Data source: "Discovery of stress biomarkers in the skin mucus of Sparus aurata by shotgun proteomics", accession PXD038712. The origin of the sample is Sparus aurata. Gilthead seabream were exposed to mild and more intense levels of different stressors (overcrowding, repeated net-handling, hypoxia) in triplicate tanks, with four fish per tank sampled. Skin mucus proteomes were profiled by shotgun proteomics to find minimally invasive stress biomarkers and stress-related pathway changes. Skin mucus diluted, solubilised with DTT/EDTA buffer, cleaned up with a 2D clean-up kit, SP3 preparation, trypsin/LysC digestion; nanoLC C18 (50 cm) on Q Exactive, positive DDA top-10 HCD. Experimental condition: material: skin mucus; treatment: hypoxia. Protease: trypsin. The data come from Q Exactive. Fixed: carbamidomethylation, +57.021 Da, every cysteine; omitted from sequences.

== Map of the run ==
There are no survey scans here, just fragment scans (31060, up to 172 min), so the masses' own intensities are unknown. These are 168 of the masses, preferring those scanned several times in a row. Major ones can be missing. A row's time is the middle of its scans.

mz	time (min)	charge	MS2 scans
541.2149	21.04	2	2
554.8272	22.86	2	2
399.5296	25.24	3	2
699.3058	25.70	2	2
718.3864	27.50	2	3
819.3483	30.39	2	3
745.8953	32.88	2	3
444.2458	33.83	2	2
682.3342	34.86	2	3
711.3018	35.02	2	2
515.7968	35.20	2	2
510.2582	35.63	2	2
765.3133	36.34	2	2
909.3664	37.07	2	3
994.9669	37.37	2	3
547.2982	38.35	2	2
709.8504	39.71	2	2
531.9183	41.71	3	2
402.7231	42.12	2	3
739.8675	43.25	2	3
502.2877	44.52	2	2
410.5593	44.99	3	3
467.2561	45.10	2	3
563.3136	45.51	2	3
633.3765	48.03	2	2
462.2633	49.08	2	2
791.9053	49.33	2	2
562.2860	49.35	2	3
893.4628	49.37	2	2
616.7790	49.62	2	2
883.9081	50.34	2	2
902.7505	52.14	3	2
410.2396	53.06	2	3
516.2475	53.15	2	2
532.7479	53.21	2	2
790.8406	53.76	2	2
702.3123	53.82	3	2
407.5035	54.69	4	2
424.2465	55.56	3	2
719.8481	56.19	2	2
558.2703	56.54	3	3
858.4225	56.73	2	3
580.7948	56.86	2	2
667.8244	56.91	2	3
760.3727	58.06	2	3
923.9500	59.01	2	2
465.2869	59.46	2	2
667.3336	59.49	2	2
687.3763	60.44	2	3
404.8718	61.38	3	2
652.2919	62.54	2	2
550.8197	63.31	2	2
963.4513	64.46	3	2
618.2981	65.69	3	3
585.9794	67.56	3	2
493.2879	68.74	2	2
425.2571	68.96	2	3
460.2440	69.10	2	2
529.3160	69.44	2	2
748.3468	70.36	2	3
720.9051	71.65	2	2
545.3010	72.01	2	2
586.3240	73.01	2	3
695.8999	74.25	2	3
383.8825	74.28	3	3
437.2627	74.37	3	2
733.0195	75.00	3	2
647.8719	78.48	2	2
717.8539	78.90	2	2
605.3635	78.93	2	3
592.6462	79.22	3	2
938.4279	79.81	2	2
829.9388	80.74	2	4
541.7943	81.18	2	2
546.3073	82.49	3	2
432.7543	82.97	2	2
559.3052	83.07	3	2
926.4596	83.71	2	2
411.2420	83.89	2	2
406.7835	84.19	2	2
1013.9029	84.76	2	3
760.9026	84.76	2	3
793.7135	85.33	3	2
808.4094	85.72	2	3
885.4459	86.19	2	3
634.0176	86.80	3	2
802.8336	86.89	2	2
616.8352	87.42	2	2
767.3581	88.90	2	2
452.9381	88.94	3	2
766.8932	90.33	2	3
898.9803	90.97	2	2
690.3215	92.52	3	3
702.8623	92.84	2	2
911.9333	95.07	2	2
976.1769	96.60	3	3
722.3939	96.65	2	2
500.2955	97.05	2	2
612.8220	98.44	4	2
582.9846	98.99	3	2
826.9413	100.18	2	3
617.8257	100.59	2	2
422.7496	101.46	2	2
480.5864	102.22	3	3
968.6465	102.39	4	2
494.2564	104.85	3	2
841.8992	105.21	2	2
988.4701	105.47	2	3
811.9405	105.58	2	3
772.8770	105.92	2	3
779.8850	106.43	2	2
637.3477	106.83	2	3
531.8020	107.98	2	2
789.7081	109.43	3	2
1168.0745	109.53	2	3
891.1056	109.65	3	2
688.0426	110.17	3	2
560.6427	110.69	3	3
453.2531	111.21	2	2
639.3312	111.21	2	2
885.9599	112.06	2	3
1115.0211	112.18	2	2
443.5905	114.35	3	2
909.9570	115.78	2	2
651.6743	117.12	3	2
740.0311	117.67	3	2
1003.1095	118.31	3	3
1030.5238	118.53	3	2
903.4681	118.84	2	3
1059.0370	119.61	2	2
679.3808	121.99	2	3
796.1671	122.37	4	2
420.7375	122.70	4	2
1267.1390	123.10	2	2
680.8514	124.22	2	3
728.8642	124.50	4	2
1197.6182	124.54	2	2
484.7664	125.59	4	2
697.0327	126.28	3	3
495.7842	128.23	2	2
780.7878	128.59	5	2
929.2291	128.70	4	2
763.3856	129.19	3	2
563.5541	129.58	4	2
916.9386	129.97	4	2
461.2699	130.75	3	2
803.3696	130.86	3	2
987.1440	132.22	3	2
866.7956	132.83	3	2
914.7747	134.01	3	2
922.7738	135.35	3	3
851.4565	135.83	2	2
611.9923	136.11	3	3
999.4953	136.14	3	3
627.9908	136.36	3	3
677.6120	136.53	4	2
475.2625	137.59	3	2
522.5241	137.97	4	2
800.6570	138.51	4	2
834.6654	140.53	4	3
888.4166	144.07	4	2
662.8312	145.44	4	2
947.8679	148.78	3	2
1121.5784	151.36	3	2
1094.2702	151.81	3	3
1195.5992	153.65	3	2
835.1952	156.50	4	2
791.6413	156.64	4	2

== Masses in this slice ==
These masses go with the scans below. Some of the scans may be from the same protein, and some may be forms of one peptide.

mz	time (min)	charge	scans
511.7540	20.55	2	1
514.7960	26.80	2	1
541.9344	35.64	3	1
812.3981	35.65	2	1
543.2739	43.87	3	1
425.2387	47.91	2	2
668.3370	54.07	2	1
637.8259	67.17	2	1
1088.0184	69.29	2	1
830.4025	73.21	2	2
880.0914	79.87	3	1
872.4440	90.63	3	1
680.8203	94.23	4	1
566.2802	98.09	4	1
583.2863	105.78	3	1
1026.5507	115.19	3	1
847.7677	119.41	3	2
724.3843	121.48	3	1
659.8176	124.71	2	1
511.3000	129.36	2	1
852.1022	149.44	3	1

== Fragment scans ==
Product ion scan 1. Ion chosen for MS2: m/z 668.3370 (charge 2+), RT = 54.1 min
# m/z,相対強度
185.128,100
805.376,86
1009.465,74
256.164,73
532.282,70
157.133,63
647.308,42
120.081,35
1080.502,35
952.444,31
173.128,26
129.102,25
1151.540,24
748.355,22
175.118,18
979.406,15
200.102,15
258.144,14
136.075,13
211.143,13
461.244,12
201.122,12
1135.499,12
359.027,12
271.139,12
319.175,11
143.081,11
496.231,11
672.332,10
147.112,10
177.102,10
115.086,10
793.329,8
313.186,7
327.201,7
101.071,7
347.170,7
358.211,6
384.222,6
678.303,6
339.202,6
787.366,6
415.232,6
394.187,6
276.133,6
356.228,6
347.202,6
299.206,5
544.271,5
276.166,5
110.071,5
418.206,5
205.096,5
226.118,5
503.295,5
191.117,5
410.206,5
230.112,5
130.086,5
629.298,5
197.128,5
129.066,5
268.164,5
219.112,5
Ions assigned: none
Peptide: no peptide assigned
Several fragments fit a peptide of similar m/z: TVGVWDSETGER, charge 2, m/z 668.31; its peaks: y1 175.118 | b2 201.122 | b3 258.144 | y6 678.303 | y7 793.329 | y8 979.406 | y10 1135.499

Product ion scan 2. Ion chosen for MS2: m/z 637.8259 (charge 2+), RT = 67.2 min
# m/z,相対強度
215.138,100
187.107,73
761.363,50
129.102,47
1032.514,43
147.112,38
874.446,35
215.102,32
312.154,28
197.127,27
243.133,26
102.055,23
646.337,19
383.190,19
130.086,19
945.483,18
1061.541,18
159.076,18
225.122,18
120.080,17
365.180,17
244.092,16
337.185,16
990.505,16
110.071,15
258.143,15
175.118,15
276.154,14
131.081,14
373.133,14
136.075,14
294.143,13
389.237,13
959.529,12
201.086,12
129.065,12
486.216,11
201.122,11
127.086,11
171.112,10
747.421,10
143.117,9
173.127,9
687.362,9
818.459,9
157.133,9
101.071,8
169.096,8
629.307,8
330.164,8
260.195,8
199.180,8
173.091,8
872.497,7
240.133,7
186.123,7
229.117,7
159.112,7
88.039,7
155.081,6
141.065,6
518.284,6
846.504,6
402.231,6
Ions assigned: y1 +K 147.112 | y2 +E 276.154 | y3 +I 389.237 | y4 +E 518.284 | y5 +Q 646.337 | y6 +D 761.363 | y7 +L 874.446 | y8 +A 945.483 | y9 +S 1032.514 | b2 +EL 243.133 | b3 +S 330.164 | b6 +ALD 629.307 | y1-H2O 129.102 | y1-NH3 130.086 | y2-H2O 258.143 | b2-H2O 225.122 | b3-H2O 312.154 | b4-H2O 383.190 | a1 102.055 | a2 215.138 | int SA-CO 131.081 | int SA-H2O 141.065 | int SA 159.076 | int LS-CO 173.127 | int LS 201.122 | int LD 229.117 | int DQ 244.092 | int DQE 373.133 | int LDQE 486.216 | imm(D) 88.039 | imm(Q) 101.071
Peptide: ELSALDQEIEK
ID confidence: 0.99
Protein: 1-phosphatidylinositol 4,5-bisphosphate phosphodiesterase (PLCB3, A0A671Z142)
Likely interfering peptide: DVAGDASESALLK, charge 2, m/z 638.33; its peaks: b2 215.102 | y2 260.195 | y7 747.421 | y8 818.459 | y10 990.505 | y11 1061.541

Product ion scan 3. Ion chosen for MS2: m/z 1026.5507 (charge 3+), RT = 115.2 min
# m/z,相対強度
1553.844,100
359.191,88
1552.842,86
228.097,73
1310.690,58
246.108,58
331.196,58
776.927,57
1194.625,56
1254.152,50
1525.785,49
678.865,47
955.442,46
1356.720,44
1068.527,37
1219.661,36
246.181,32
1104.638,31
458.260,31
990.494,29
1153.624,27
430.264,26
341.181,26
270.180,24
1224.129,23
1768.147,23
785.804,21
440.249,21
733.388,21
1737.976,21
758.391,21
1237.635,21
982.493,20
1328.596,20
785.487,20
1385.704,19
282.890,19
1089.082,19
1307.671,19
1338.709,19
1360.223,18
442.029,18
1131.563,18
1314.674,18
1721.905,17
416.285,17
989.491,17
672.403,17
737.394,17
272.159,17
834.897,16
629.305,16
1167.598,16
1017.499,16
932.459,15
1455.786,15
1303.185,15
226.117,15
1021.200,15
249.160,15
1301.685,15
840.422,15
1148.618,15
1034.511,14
Ions assigned: y2 +VK 246.181 | y4 +GI 416.285 | y6 +QQ 672.403 | y7 +L 785.487 | y10 +GYV 1104.638 | y11 +D 1219.661 | y12 +H 1356.720 | y12^2 678.865 | y13 +V 1455.786 | y14 +P 1552.842 | y14^2 776.927 | y20^2 1089.082 | y24^2 1254.152 | y25^2 +L 1310.690 | y26^2 +V 1360.223 | b3 +STG 246.108 | b4 +L 359.191 | b5 +V 458.260 | b16 1525.785 | b18 +PV 1721.905 | y12-H2O 1338.709 | y25-H2O^2 1301.685 | b3-H2O 228.097 | b4-H2O 341.181 | b5-H2O 440.249 | b24-H2O^2 1194.625 | a4 331.196 | a5 430.264 | int GLV 270.180 | int TGL 272.159 | y14 isotope 1553.844
Peptide: STGLVLDSGATHTTAIPVHDGYVLQQGIVK
ID confidence: 0.90
Protein: Actin-like protein 6A (ACTL6A, A0A671Z003)

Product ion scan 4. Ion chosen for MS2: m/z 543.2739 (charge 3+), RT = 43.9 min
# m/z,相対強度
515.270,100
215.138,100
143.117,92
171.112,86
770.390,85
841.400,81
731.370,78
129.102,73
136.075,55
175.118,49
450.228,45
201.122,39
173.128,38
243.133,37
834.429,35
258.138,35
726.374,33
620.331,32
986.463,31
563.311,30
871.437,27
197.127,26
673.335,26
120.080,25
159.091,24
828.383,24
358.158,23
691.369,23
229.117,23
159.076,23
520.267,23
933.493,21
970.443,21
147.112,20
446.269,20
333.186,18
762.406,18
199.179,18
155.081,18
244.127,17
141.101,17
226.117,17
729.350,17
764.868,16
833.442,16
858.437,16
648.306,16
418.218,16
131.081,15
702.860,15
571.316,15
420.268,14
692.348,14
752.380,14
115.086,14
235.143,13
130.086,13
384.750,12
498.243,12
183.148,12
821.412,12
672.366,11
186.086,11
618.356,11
Ions assigned: y1 +R 175.118 | y3 +GW 418.218 | y4 +P 515.270 | y4^2 258.138 | y6 +GT 673.335 | y7 +P 770.390 | y8 +T 871.437 | y9 +D 986.463 | y13^2 729.350 | y14^2 +A 764.868 | b2 +VA 171.112 | y4-NH3 498.243 | y7-H2O 752.380 | a2 143.117 | imm(W) 159.091
Peptide: VAVEDKDTPGTPGWR
ID confidence: 0.99
Protein: Cadherin 26, tandem duplicate 1 (A0A671W4A9)

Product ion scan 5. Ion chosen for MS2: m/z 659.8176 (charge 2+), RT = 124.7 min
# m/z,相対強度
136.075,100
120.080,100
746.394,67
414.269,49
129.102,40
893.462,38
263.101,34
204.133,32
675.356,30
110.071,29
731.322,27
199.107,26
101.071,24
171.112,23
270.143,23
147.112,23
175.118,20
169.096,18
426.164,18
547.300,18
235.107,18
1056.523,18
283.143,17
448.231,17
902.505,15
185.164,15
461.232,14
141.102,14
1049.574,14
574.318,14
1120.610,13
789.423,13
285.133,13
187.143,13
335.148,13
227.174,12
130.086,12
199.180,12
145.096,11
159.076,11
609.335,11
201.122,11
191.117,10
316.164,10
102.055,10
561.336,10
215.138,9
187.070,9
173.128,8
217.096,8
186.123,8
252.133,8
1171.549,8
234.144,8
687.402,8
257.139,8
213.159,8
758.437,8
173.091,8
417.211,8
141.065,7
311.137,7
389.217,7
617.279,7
Ions assigned: y1 +R 175.118 | y2 +C 335.148 | y3 +L 448.231 | y4 +V 547.300 | y5 +Q 675.356 | y6 +A 746.394 | y7 +F 893.462 | y8 +Y 1056.523 | y9 +D 1171.549 | b2 +FD 263.101 | b3 +Y 426.164 | a2 235.107 | int VL-CO 185.164 | int VL 213.159 | int YF-CO 283.143 | int YF 311.137 | imm(Q) 101.071 | imm(F) 120.080 | imm(Y) 136.075
Peptide: FDYFAQVLCR
ID confidence: 0.99
Protein: B30.2/SPRY domain-containing protein (LOC115570627, A0A671Y2X0)
Likely interfering peptide: TPAFLNNFPLGK, charge 2, m/z 659.86; its peaks: y1 147.112 | b2 199.107 | y2 204.133 | b3 270.143 | y4 414.269 | b4 417.211 | y5 561.336 | y7 789.423 | y8 902.505 | y9 1049.574 | y10 1120.610

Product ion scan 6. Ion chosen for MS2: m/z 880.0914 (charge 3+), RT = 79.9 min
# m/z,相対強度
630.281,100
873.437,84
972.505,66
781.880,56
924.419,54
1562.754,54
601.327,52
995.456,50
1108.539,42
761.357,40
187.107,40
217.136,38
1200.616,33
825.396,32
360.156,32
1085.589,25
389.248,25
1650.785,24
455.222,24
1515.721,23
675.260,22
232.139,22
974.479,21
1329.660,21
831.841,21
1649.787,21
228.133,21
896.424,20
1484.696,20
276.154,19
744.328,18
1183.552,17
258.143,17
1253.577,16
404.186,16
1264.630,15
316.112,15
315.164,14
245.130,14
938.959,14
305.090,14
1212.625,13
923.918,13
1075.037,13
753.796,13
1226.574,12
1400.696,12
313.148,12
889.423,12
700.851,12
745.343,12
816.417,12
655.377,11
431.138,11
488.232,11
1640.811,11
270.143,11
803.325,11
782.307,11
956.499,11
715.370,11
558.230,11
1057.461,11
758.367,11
Ions assigned: y4 389.248 | y6 +PD 601.327 | y7 +C 761.357 | y8 +Y 924.419 | y9 +A 995.456 | y10 +L 1108.539 | y12 +GV 1264.630 | y16 1562.754 | y16^2 781.880 | y17 +S 1649.787 | y17^2 825.396 | y18^2 +Q 889.423 | y19^2 +V 938.959 | y20^2 +A 974.479 | y25^2 1226.574 | b2 +SV 187.107 | b4-H2O 313.148 | b8-H2O 744.328 | int SGC 305.090 | int VQS 315.164 | int PDGGK 455.222 | y17 isotope 1650.785
Peptide: SVSGCSLAVQSPGGSGVLAYCPDGGKK
ID confidence: 0.99
Protein: Aldehyde dehydrogenase 16 family, member A1 (aldh16a1, A0A671X9Q7)

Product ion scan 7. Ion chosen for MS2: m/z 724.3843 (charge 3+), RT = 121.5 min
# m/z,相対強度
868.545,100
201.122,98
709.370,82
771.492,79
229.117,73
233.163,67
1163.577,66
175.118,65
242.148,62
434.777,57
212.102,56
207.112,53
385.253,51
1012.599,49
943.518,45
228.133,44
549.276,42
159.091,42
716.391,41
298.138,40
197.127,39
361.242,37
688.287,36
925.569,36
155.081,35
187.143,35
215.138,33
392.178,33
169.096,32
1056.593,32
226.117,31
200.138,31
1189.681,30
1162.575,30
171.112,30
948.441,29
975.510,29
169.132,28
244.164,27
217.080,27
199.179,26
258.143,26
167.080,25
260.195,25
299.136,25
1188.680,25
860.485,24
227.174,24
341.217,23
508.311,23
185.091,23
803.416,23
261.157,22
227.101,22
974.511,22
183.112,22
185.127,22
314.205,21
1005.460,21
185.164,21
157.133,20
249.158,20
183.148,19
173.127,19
Ions assigned: y2 +LK 260.195 | y3 +T 361.242 | y7 771.492 | y8 +P 868.545 | y8^2 434.777 | y9 +G 925.569 | y10 +S 1012.599 | b2 +FI 261.157 | b7 948.441 | a2 233.163 | int PNS 299.136 | int TLV 314.205 | int PPTLV 508.311 | imm(W) 159.091
Peptide: FIKWDEEPNSGPPTLVTLK
ID confidence: 0.90
Protein: 1-phosphatidylinositol 4,5-bisphosphate phosphodiesterase (PLCB3, A0A671Z142)

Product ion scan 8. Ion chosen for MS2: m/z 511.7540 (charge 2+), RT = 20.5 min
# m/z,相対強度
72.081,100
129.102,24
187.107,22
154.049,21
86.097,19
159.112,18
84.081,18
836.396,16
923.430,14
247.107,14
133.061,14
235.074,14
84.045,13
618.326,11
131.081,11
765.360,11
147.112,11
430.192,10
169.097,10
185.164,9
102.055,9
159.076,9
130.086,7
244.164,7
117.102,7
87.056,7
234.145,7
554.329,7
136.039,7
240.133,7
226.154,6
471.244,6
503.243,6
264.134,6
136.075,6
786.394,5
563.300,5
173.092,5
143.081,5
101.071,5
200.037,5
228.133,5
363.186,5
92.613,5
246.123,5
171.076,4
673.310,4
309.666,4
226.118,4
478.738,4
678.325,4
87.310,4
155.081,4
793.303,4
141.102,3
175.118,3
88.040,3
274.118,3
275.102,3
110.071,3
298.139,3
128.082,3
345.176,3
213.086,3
Ions assigned: y1 +K 147.112 | y2 +S 234.145 | y3 +E 363.186 | y5 +SI 563.300 | y6 +D 678.325 | y7 +S 765.360 | y8 +A 836.396 | y9 +S 923.430 | b2 +VS 187.107 | b4 +AS 345.176 | y1-H2O 129.102 | y1-NH3 130.086 | b2-H2O 169.097 | b3-H2O 240.133 | a2 159.112 | precursor-NH3^2 503.243 | int SA-CO 131.081 | int SA 159.076 | imm(V) 72.081 | imm(E-H2O) 84.045 | imm(K-NH3) 84.081 | imm(L/I) 86.097 | imm(D) 88.040 | imm(E) 102.055
Peptide: VSASDSIESK
ID confidence: 0.99
Protein: B30.2/SPRY domain-containing protein (LOC115570627, A0A671Y2X0)

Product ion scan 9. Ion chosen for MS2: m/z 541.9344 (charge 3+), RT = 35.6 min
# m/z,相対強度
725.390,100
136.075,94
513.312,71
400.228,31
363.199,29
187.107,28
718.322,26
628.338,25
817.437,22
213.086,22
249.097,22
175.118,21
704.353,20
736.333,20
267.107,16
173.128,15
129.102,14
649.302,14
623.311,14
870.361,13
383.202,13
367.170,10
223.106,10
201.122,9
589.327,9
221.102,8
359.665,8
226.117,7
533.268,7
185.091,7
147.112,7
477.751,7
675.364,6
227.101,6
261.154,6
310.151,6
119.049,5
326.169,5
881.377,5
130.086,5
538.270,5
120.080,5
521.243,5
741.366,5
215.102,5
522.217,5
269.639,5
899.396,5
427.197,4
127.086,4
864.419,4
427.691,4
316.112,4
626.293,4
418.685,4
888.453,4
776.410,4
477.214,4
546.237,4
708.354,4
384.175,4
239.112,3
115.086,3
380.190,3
Ions assigned: y1 +R 175.118 | y3 +PQ 400.228 | y4 +L 513.312 | y5 +D 628.338 | y6 +P 725.390 | y6^2 363.199 | y7 +Y 888.453 | b3 +ATH 310.151 | b4 +G 367.170 | b6 +PG 521.243 | b7 +Q 649.302 | b8 +S 736.333 | b9 +Y 899.396 | y3-NH3 383.202 | b8-H2O 718.322 | b8-H2O^2 359.665 | b9-H2O 881.377 | int PD-CO 185.091 | int PD 213.086 | int TH-H2O 221.102 | int PQ 226.117 | int TH 239.112 | int PDL 326.169 | imm(Y) 136.075
Peptide: ATHGPGQSYPDLPQR
ID confidence: 0.99
Protein: B30.2/SPRY domain-containing protein (LOC115570627, A0A671Y2X0)
Likely interfering peptide: EHIDSVLDR, charge 2, m/z 542.28; its peaks: b2 267.107 | b3 380.190 | y5 589.327 | y6 704.353 | y7 817.437

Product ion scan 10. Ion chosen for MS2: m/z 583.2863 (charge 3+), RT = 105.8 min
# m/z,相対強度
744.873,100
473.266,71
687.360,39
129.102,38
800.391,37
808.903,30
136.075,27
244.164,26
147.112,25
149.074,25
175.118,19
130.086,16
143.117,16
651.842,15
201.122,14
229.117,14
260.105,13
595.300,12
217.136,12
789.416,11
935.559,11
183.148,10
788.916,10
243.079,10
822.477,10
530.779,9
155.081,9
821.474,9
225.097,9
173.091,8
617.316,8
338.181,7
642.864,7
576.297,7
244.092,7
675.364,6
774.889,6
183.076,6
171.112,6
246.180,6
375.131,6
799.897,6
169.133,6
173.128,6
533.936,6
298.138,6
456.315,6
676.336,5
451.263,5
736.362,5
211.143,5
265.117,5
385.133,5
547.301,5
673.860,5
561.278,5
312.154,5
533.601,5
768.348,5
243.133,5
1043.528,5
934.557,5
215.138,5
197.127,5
Ions assigned: y1 +R 175.118 | y4 +IQM 547.301 | y5 +E 676.336 | y7^2 +LR 473.266 | y8^2 +D 530.779 | y9^2 +E 595.300 | y10^2 +L 651.842 | y11^2 +A 687.360 | y12^2 +D 744.873 | y13^2 +Q 808.903 | b2 +MQ 260.105 | b3 +D 375.131 | y8-NH3 1043.528 | y12-NH3^2 736.362 | y13-H2O^2 799.897 | y13-NH3^2 800.391 | b2-NH3 243.079 | int DL-CO 201.122 | int LE-CO 215.138 | int DL 229.117 | int LE 243.133 | int QD 244.092
Peptide: MQDALEDLREIQMR
ID confidence: 0.99
Protein: a variant or close relative of B30.2/SPRY domain-containing protein (LOC115570627, A0A671Y2X0)

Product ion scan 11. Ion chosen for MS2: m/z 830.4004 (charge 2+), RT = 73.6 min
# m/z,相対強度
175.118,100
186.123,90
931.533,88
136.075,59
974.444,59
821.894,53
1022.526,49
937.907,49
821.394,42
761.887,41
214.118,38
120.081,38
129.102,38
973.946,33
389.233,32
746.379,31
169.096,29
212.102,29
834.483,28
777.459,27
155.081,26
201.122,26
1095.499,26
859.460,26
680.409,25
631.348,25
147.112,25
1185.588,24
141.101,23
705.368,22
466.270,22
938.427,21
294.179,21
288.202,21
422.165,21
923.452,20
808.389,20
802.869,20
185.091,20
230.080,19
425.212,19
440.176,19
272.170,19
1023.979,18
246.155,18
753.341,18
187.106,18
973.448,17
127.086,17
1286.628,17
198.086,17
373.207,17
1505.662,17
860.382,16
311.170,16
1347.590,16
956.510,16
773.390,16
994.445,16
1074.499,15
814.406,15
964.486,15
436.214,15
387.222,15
Ions assigned: y1 +R 175.118 | y2 +L 288.202 | y5 +TNQ 631.348 | y6 +D 746.379 | y7 +I 859.460 | y8 +Y 1022.526 | y9 +Y 1185.588 | y10 +T 1286.628 | b2-H2O 198.086 | precursor-H2O^2 821.394 | precursor-NH3^2 821.894 | imm(Y) 136.075
Peptide: QSGTTYYIDTNQLR
ID confidence: 0.99
Protein: Actin-like protein 6A (ACTL6A, A0A671Z003)

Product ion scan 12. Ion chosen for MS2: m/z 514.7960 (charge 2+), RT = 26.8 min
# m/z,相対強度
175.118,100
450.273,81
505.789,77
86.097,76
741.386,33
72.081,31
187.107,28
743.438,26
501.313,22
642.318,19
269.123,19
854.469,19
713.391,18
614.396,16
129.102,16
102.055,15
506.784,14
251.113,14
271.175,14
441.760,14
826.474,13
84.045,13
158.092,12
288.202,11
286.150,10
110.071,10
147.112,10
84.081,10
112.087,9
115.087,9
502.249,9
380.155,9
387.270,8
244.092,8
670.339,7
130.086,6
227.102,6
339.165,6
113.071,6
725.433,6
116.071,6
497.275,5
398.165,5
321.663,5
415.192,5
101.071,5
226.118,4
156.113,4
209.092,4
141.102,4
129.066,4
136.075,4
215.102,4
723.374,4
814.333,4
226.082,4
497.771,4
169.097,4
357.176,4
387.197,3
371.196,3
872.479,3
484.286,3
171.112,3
Ions assigned: y1 +R 175.118 | y2 +I 288.202 | y3 +V 387.270 | y4 +N 501.313 | y5 +I 614.396 | y6 +E 743.438 | y7^2 +R 450.273 | b2 +ER 286.150 | b3 +E 415.192 | b5 +IN 642.318 | b5^2 321.663 | b6 +V 741.386 | b6^2 371.196 | b7 +I 854.469 | y1-NH3 158.092 | y2-NH3 271.175 | y4-NH3 484.286 | y6-H2O 725.433 | y7-NH3^2 441.760 | b2-NH3 269.123 | b3-NH3 398.165 | b6-H2O 723.374 | a1 102.055 | a3 387.197 | a6 713.391 | a7 826.474 | precursor-H2O^2 505.789 | int EIN-H2O 339.165 | int EIN 357.176 | imm(V) 72.081 | imm(E-H2O) 84.045 | imm(L/I) 86.097 | imm(R-NH3) 112.087
Peptide: EREINVIR
ID confidence: 0.99
Protein: B30.2/SPRY domain-containing protein (LOC115570627, A0A671Y2X0)

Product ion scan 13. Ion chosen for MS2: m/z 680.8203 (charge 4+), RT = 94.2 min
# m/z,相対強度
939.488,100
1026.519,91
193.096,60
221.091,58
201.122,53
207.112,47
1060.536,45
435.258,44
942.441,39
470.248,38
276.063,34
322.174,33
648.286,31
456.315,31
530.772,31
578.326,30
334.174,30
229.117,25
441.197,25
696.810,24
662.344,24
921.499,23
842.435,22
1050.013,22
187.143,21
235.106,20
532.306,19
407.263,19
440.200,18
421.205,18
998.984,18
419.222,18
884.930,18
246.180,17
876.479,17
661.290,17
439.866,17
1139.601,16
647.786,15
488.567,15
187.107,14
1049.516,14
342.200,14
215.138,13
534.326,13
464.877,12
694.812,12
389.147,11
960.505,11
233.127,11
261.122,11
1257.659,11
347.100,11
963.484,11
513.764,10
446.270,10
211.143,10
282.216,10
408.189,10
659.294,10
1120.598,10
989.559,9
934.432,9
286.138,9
Ions assigned: y4 446.270 | y6 +SE 662.344 | y8 +TL 876.479 | y9 +L 989.559 | y10 +M 1120.598 | y11 +H 1257.659 | y16^2 884.930 | y17^2 +D 942.441 | y18^2 +L 998.984 | y19^2 +T 1049.516 | b2 +YA 235.106 | a2 207.112 | y19^2 isotope 1050.013
Peptide: YACDLTLDSDTAHHMLTLSEGNKK
ID confidence: 0.90
Protein: B30.2/SPRY domain-containing protein (LOC115570627, A0A671Y2X0)

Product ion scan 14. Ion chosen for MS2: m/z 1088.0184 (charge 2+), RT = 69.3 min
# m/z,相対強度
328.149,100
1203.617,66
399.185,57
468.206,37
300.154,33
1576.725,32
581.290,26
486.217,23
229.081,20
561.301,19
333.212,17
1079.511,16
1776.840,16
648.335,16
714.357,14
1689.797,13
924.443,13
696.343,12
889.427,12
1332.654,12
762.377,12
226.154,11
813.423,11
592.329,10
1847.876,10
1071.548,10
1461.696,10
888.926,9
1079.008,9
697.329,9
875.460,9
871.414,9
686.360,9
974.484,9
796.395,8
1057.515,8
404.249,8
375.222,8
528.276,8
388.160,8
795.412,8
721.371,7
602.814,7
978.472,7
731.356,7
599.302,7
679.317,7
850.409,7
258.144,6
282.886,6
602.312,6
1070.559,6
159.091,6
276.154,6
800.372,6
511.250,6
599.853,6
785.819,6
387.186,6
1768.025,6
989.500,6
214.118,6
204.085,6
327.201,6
Ions assigned: y3 +SVK 333.212 | y4 +A 404.249 | y6 +ST 592.329 | y7 +E 721.371 | y8 +E 850.409 | y9 +Q 978.472 | y11 +PK 1203.617 | y11^2 602.312 | y12 +E 1332.654 | y13 +E 1461.696 | y13^2 731.356 | y14 +D 1576.725 | y15 +L 1689.797 | y16 +S 1776.840 | y16^2 888.926 | y17 +A 1847.876 | y17^2 924.443 | b2 +(+42.01)-AD 229.081 | b3 +V 328.149 | b4 +A 399.185 | b5 +S 486.217 | b6 +L 599.302 | b5-H2O 468.206 | b6-H2O 581.290 | a3 300.154 | precursor-H2O^2 1079.008 | precursor-NH3^2 1079.511 | int PK 226.154 | int VAS 258.144 | int ASLD 387.186 | y11^2 isotope 602.814 | y16^2 isotope 889.427
Peptide: (+42.01)-ADVASLDEEPKQEESTASVK
ID confidence: 0.99
Protein: Myelin expression factor 2 (MYEF2, A0A671XXY5)

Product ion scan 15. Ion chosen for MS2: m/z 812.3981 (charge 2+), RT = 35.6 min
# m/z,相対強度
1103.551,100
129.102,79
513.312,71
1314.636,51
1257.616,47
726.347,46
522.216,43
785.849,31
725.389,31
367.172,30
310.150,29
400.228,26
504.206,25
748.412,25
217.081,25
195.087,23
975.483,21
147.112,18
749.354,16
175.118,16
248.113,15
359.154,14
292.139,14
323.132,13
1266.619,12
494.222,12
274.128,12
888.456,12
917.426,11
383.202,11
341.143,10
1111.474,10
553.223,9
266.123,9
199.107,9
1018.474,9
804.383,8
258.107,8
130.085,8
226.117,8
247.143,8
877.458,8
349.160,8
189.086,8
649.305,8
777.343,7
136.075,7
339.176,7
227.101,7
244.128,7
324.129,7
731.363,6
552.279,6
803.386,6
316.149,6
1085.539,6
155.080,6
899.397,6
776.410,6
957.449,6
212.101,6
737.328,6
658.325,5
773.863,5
The same neutral mass as scan 9, in a different charge state and at about the same time. Recurring here: that scan's b4, b7, b9, y1, y3, y4, y6 and y7.
Ions assigned: y1 +R 175.118 | y3 +PQ 400.228 | y4 +L 513.312 | y6 +PD 725.389 | y7 +Y 888.456 | y8 +S 975.483 | y9 +Q 1103.551 | y9^2 552.279 | y11 +PG 1257.616 | y12 +G 1314.636 | y13^2 +H 726.347 | b3 +ATH 310.150 | b4 +G 367.172 | b7 +PGQ 649.305 | b9 +SY 899.397 | b11 +PD 1111.474 | y3-NH3 383.202 | y9-H2O 1085.539 | b2-H2O 155.080 | b3-H2O 292.139 | b4-H2O 349.160 | b7-H2O^2 316.149 | a4 339.176 | precursor-H2O^2 803.386 | int HG 195.087 | int GPG 212.101 | int PQ 226.117 | imm(Y) 136.075
Peptide: ATHGPGQSYPDLPQR
ID confidence: 0.99
Protein: B30.2/SPRY domain-containing protein (LOC115570627, A0A671Y2X0)

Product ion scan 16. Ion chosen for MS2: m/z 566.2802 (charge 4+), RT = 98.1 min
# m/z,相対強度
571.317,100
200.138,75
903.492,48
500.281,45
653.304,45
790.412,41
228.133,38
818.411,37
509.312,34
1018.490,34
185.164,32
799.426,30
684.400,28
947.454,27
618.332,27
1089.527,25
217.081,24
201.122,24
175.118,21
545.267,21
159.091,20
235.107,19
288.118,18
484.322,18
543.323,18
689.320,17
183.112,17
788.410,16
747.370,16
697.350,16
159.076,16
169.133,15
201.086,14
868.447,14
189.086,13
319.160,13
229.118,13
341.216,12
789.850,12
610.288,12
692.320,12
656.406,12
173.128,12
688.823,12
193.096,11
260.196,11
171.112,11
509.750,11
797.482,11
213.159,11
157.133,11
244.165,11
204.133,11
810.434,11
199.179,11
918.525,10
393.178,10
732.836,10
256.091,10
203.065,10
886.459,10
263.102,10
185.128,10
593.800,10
Ions assigned: y4 618.332 | y5 +E 747.370 | y6 +A 818.411 | y7 +E 947.454 | y8 +A 1018.490 | y8^2 509.750 | y9 +A 1089.527 | y9^2 545.267 | y11^2 +SE 653.304 | y12^2 +A 688.823 | y14^2 +DS 789.850 | b4 500.281 | b5 +A 571.317 | b6 +L 684.400 | b7 +D 799.426 | b8 +S 886.459 | b8-H2O 868.447 | a5 543.323 | a6 656.406 | int ASE 288.118 | imm(W) 159.091 | y12^2 isotope 689.320
Peptide: TRLEALDSASEAAEAEWREK
ID confidence: 0.99
Protein: Clathrin light chain (CLTB, A0A671URV8)

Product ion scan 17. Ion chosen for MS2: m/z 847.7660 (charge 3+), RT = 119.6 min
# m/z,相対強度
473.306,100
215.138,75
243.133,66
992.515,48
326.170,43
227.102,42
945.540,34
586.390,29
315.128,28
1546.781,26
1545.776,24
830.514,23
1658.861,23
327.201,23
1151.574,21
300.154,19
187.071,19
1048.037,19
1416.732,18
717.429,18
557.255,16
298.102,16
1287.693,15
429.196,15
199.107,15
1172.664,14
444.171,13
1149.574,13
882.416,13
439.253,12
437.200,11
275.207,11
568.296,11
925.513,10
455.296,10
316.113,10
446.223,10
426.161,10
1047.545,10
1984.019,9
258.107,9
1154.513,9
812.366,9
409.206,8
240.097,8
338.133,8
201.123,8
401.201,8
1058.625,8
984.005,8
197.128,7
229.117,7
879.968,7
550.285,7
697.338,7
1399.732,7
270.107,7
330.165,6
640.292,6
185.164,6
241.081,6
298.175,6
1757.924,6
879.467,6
Ions assigned: none
Peptide: none found

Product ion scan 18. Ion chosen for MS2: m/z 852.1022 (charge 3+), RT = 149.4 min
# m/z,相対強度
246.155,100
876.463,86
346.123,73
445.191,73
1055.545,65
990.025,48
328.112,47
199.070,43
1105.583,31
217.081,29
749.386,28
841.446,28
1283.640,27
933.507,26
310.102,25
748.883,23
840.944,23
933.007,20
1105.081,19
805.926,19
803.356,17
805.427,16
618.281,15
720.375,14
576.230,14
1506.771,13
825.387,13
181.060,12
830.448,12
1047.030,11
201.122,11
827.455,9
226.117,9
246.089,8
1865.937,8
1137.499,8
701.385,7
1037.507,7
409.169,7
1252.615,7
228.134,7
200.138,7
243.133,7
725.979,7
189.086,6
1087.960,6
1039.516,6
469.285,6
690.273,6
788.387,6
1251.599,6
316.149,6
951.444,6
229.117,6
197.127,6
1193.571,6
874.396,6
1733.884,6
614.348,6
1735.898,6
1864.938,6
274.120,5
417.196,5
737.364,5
Ions assigned: y2 +AR 246.155 | y7 825.387 | y9 +TL 1039.516 | y11 +PF 1283.640 | y12^2 +R 720.375 | y13^2 +G 748.883 | y14^2 +L 805.427 | y15^2 +A 840.944 | y16^2 +A 876.463 | y17^2 +I 933.007 | y18^2 +N 990.025 | y19^2 +M 1055.545 | y20^2 +V 1105.081 | b2 +(+42.01)-SS 217.081 | b3 +E 346.123 | b4 +V 445.191 | b5 +M 576.230 | b6 +N 690.273 | b7 +I 803.356 | b8 +A 874.396 | y19-NH3^2 1047.030 | b2-H2O 199.070 | b3-H2O 328.112 | a2 189.086 | a4 417.196 | int NI-CO 200.138 | int EV-CO 201.122 | int NI 228.134 | int EV 229.117 | int MN 246.089 | int SEV 316.149 | y13^2 isotope 749.386 | y14^2 isotope 805.926 | y15^2 isotope 841.446 | y17^2 isotope 933.507 | y20^2 isotope 1105.583
Peptide: (+42.01)-SSEVMNIAALGRPFTLGMLYDAR
ID confidence: 0.99
Protein: a variant or close relative of B30.2/SPRY domain-containing protein (LOC115570627, A0A671Y2X0)

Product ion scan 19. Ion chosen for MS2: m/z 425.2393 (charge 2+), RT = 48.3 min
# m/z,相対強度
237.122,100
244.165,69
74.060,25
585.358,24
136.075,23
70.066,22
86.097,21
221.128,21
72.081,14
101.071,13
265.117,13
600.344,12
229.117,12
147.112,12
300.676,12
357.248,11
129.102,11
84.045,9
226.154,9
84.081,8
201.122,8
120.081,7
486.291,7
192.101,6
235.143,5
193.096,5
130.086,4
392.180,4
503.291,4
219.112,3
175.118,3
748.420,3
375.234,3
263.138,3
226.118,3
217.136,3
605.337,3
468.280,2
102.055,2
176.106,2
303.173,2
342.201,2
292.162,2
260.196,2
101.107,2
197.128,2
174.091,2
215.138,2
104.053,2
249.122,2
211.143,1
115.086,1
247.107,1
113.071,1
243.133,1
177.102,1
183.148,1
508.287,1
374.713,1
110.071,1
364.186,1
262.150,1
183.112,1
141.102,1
Ions assigned: y1 +K 147.112 | y2 +P 244.165 | y3 +L 357.248 | y4 +E 486.291 | y5 +V 585.358 | y6 +Y 748.420 | y6^2 374.713 | b2 +TY 265.117 | b3 +V 364.186 | y1-H2O 129.102 | y1-NH3 130.086 | y2-H2O 226.154 | y4-H2O 468.280 | b2-H2O 247.107 | a1 74.060 | a2 237.122 | int LP-CO 183.148 | int VE-CO 201.122 | int LP 211.143 | int EL-CO 215.138 | int VE 229.117 | int YV-CO 235.143 | int EL 243.133 | int YV 263.138 | int VEL 342.201 | int YVE 392.180 | imm(P) 70.066 | imm(V) 72.081 | imm(E-H2O) 84.045 | imm(K-NH3) 84.081 | imm(L/I) 86.097 | imm(K) 101.107 | imm(E) 102.055 | imm(Y) 136.075
Peptide: TYVELPK
ID confidence: 0.99
Protein: B30.2/SPRY domain-containing protein (LOC115570627, A0A671Y2X0)

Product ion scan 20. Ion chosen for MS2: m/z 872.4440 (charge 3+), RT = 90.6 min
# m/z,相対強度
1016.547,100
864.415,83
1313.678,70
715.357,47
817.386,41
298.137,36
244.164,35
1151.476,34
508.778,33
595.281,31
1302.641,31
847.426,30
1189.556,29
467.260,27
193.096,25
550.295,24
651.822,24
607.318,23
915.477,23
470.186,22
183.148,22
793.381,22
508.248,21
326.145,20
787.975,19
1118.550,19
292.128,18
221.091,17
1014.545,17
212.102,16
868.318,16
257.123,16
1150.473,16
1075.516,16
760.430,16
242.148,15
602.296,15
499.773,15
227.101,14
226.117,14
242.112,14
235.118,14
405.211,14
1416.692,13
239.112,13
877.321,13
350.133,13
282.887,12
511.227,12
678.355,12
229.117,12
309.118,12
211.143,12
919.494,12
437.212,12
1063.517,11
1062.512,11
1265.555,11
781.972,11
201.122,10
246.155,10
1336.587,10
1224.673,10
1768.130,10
Ions assigned: y2 +HT 257.123 | y4 +PI 467.260 | y8 919.494 | y9 +P 1016.547 | y9^2 508.778 | y12 +PAE 1313.678 | b3 +VAA 242.148 | b5 +EH 508.248 | b6 +V 607.318 | b7 +A 678.355 | b8 +D 793.381 | b9 +A 864.415 | b11 +PN 1075.516 | b12 +N 1189.556 | b12^2 595.281 | b13 +L 1302.641 | b13^2 651.822 | y2-H2O 239.112 | y9-H2O^2 499.773 | int LP-CO 183.148 | int LP 211.143 | int PN 212.102 | int PQ 226.117 | int EP 227.101 | int PAE 298.137 | int PNN 326.145 | int AEHV 437.212 | int PPQNL 550.295
Peptide: VAAEHVADAPNNLPAEPPQNLPIHT
ID confidence: 0.99
Protein: Nucleobindin-1 (NUCB1, A0A671XHH3)

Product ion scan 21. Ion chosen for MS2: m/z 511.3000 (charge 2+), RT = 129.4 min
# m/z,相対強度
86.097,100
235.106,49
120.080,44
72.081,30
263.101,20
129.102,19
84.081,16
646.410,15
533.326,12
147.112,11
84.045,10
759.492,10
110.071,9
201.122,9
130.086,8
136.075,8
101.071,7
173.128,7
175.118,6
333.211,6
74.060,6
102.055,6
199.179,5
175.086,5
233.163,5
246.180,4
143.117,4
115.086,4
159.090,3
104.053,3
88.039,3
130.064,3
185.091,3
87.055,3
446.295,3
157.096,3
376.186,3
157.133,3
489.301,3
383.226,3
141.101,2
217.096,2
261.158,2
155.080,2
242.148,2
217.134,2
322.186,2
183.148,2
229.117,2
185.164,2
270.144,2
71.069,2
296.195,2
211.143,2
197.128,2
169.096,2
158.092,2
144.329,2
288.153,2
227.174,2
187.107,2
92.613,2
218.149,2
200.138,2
Ions assigned: y1 +K 147.112 | y2 +V 246.180 | y3 +S 333.211 | y4 +L 446.295 | y5 +S 533.326 | y6 +L 646.410 | y7 +L 759.492 | b2 +DF 263.101 | b3 +L 376.186 | y1-H2O 129.102 | y1-NH3 130.086 | a1 88.039 | a2 235.106 | int SV-H2O 169.096 | int LS-CO 173.128 | int SV 187.107 | int LL-CO 199.179 | int LS 201.122 | int LL 227.174 | int FL-CO 233.163 | int FL 261.158 | int SLS-H2O 270.144 | int SLS 288.153 | imm(V) 72.081 | imm(K-NH3) 84.081 | imm(L/I) 86.097 | imm(F) 120.080
Peptide: DFLLSLSVK
ID confidence: 0.99
Protein: Mono-ADP ribosylhydrolase 1 (MACROD1, A0A671X1P6)

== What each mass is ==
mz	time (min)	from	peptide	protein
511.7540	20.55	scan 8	VSASDSIESK	B30.2/SPRY domain-containing protein (A0A671Y2X0)
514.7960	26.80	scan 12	EREINVIR	B30.2/SPRY domain-containing protein (A0A671Y2X0)
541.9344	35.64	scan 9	ATHGPGQSYPDLPQR	B30.2/SPRY domain-containing protein (A0A671Y2X0)
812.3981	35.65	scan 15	ATHGPGQSYPDLPQR	B30.2/SPRY domain-containing protein (A0A671Y2X0)
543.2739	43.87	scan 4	VAVEDKDTPGTPGWR	Cadherin 26, tandem duplicate 1 (A0A671W4A9)
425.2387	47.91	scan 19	TYVELPK	B30.2/SPRY domain-containing protein (A0A671Y2X0)
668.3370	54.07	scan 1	unassigned	-
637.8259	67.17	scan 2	ELSALDQEIEK	PLCB3
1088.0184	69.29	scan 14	(+42.01)-ADVASLDEEPKQEESTASVK	MYEF2
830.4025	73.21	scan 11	QSGTTYYIDTNQLR	ACTL6A
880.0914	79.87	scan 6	SVSGCSLAVQSPGGSGVLAYCPDGGKK	aldh16a1
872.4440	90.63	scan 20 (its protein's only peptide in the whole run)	VAAEHVADAPNNLPAEPPQNLPIHT	NUCB1 (rests on one peptide)
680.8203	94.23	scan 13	YACDLTLDSDTAHHMLTLSEGNKK	B30.2/SPRY domain-containing protein (A0A671Y2X0)
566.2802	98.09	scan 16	TRLEALDSASEAAEAEWREK	CLTB
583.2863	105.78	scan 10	MQDALEDLREIQMR	a variant or close relative of B30.2/SPRY domain-containing protein (A0A671Y2X0)
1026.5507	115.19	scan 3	STGLVLDSGATHTTAIPVHDGYVLQQGIVK	ACTL6A
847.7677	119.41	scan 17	unassigned	-
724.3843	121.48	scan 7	FIKWDEEPNSGPPTLVTLK	PLCB3
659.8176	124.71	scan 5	FDYFAQVLCR	B30.2/SPRY domain-containing protein (A0A671Y2X0)
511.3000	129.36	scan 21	DFLLSLSVK	MACROD1
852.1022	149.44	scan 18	(+42.01)-SSEVMNIAALGRPFTLGMLYDAR	a variant or close relative of B30.2/SPRY domain-containing protein (A0A671Y2X0)

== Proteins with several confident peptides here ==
- Scans 2 and 7: 2 peptides of 1-phosphatidylinositol 4,5-bisphosphate phosphodiesterase (PLCB3, A0A671Z142). These scans cover residues 28-46 and 1009-1019 of its 1262 residues.
- Scans 3 and 11: 2 peptides of Actin-like protein 6A (ACTL6A, A0A671Z003). These scans cover residues 63-76 and 165-194 of its 429 residues.
- Scans 5, 8, 9, 10, 12, 13, 15, 18 and 19: 8 peptides of B30.2/SPRY domain-containing protein (LOC115570627, A0A671Y2X0) or of its close relatives.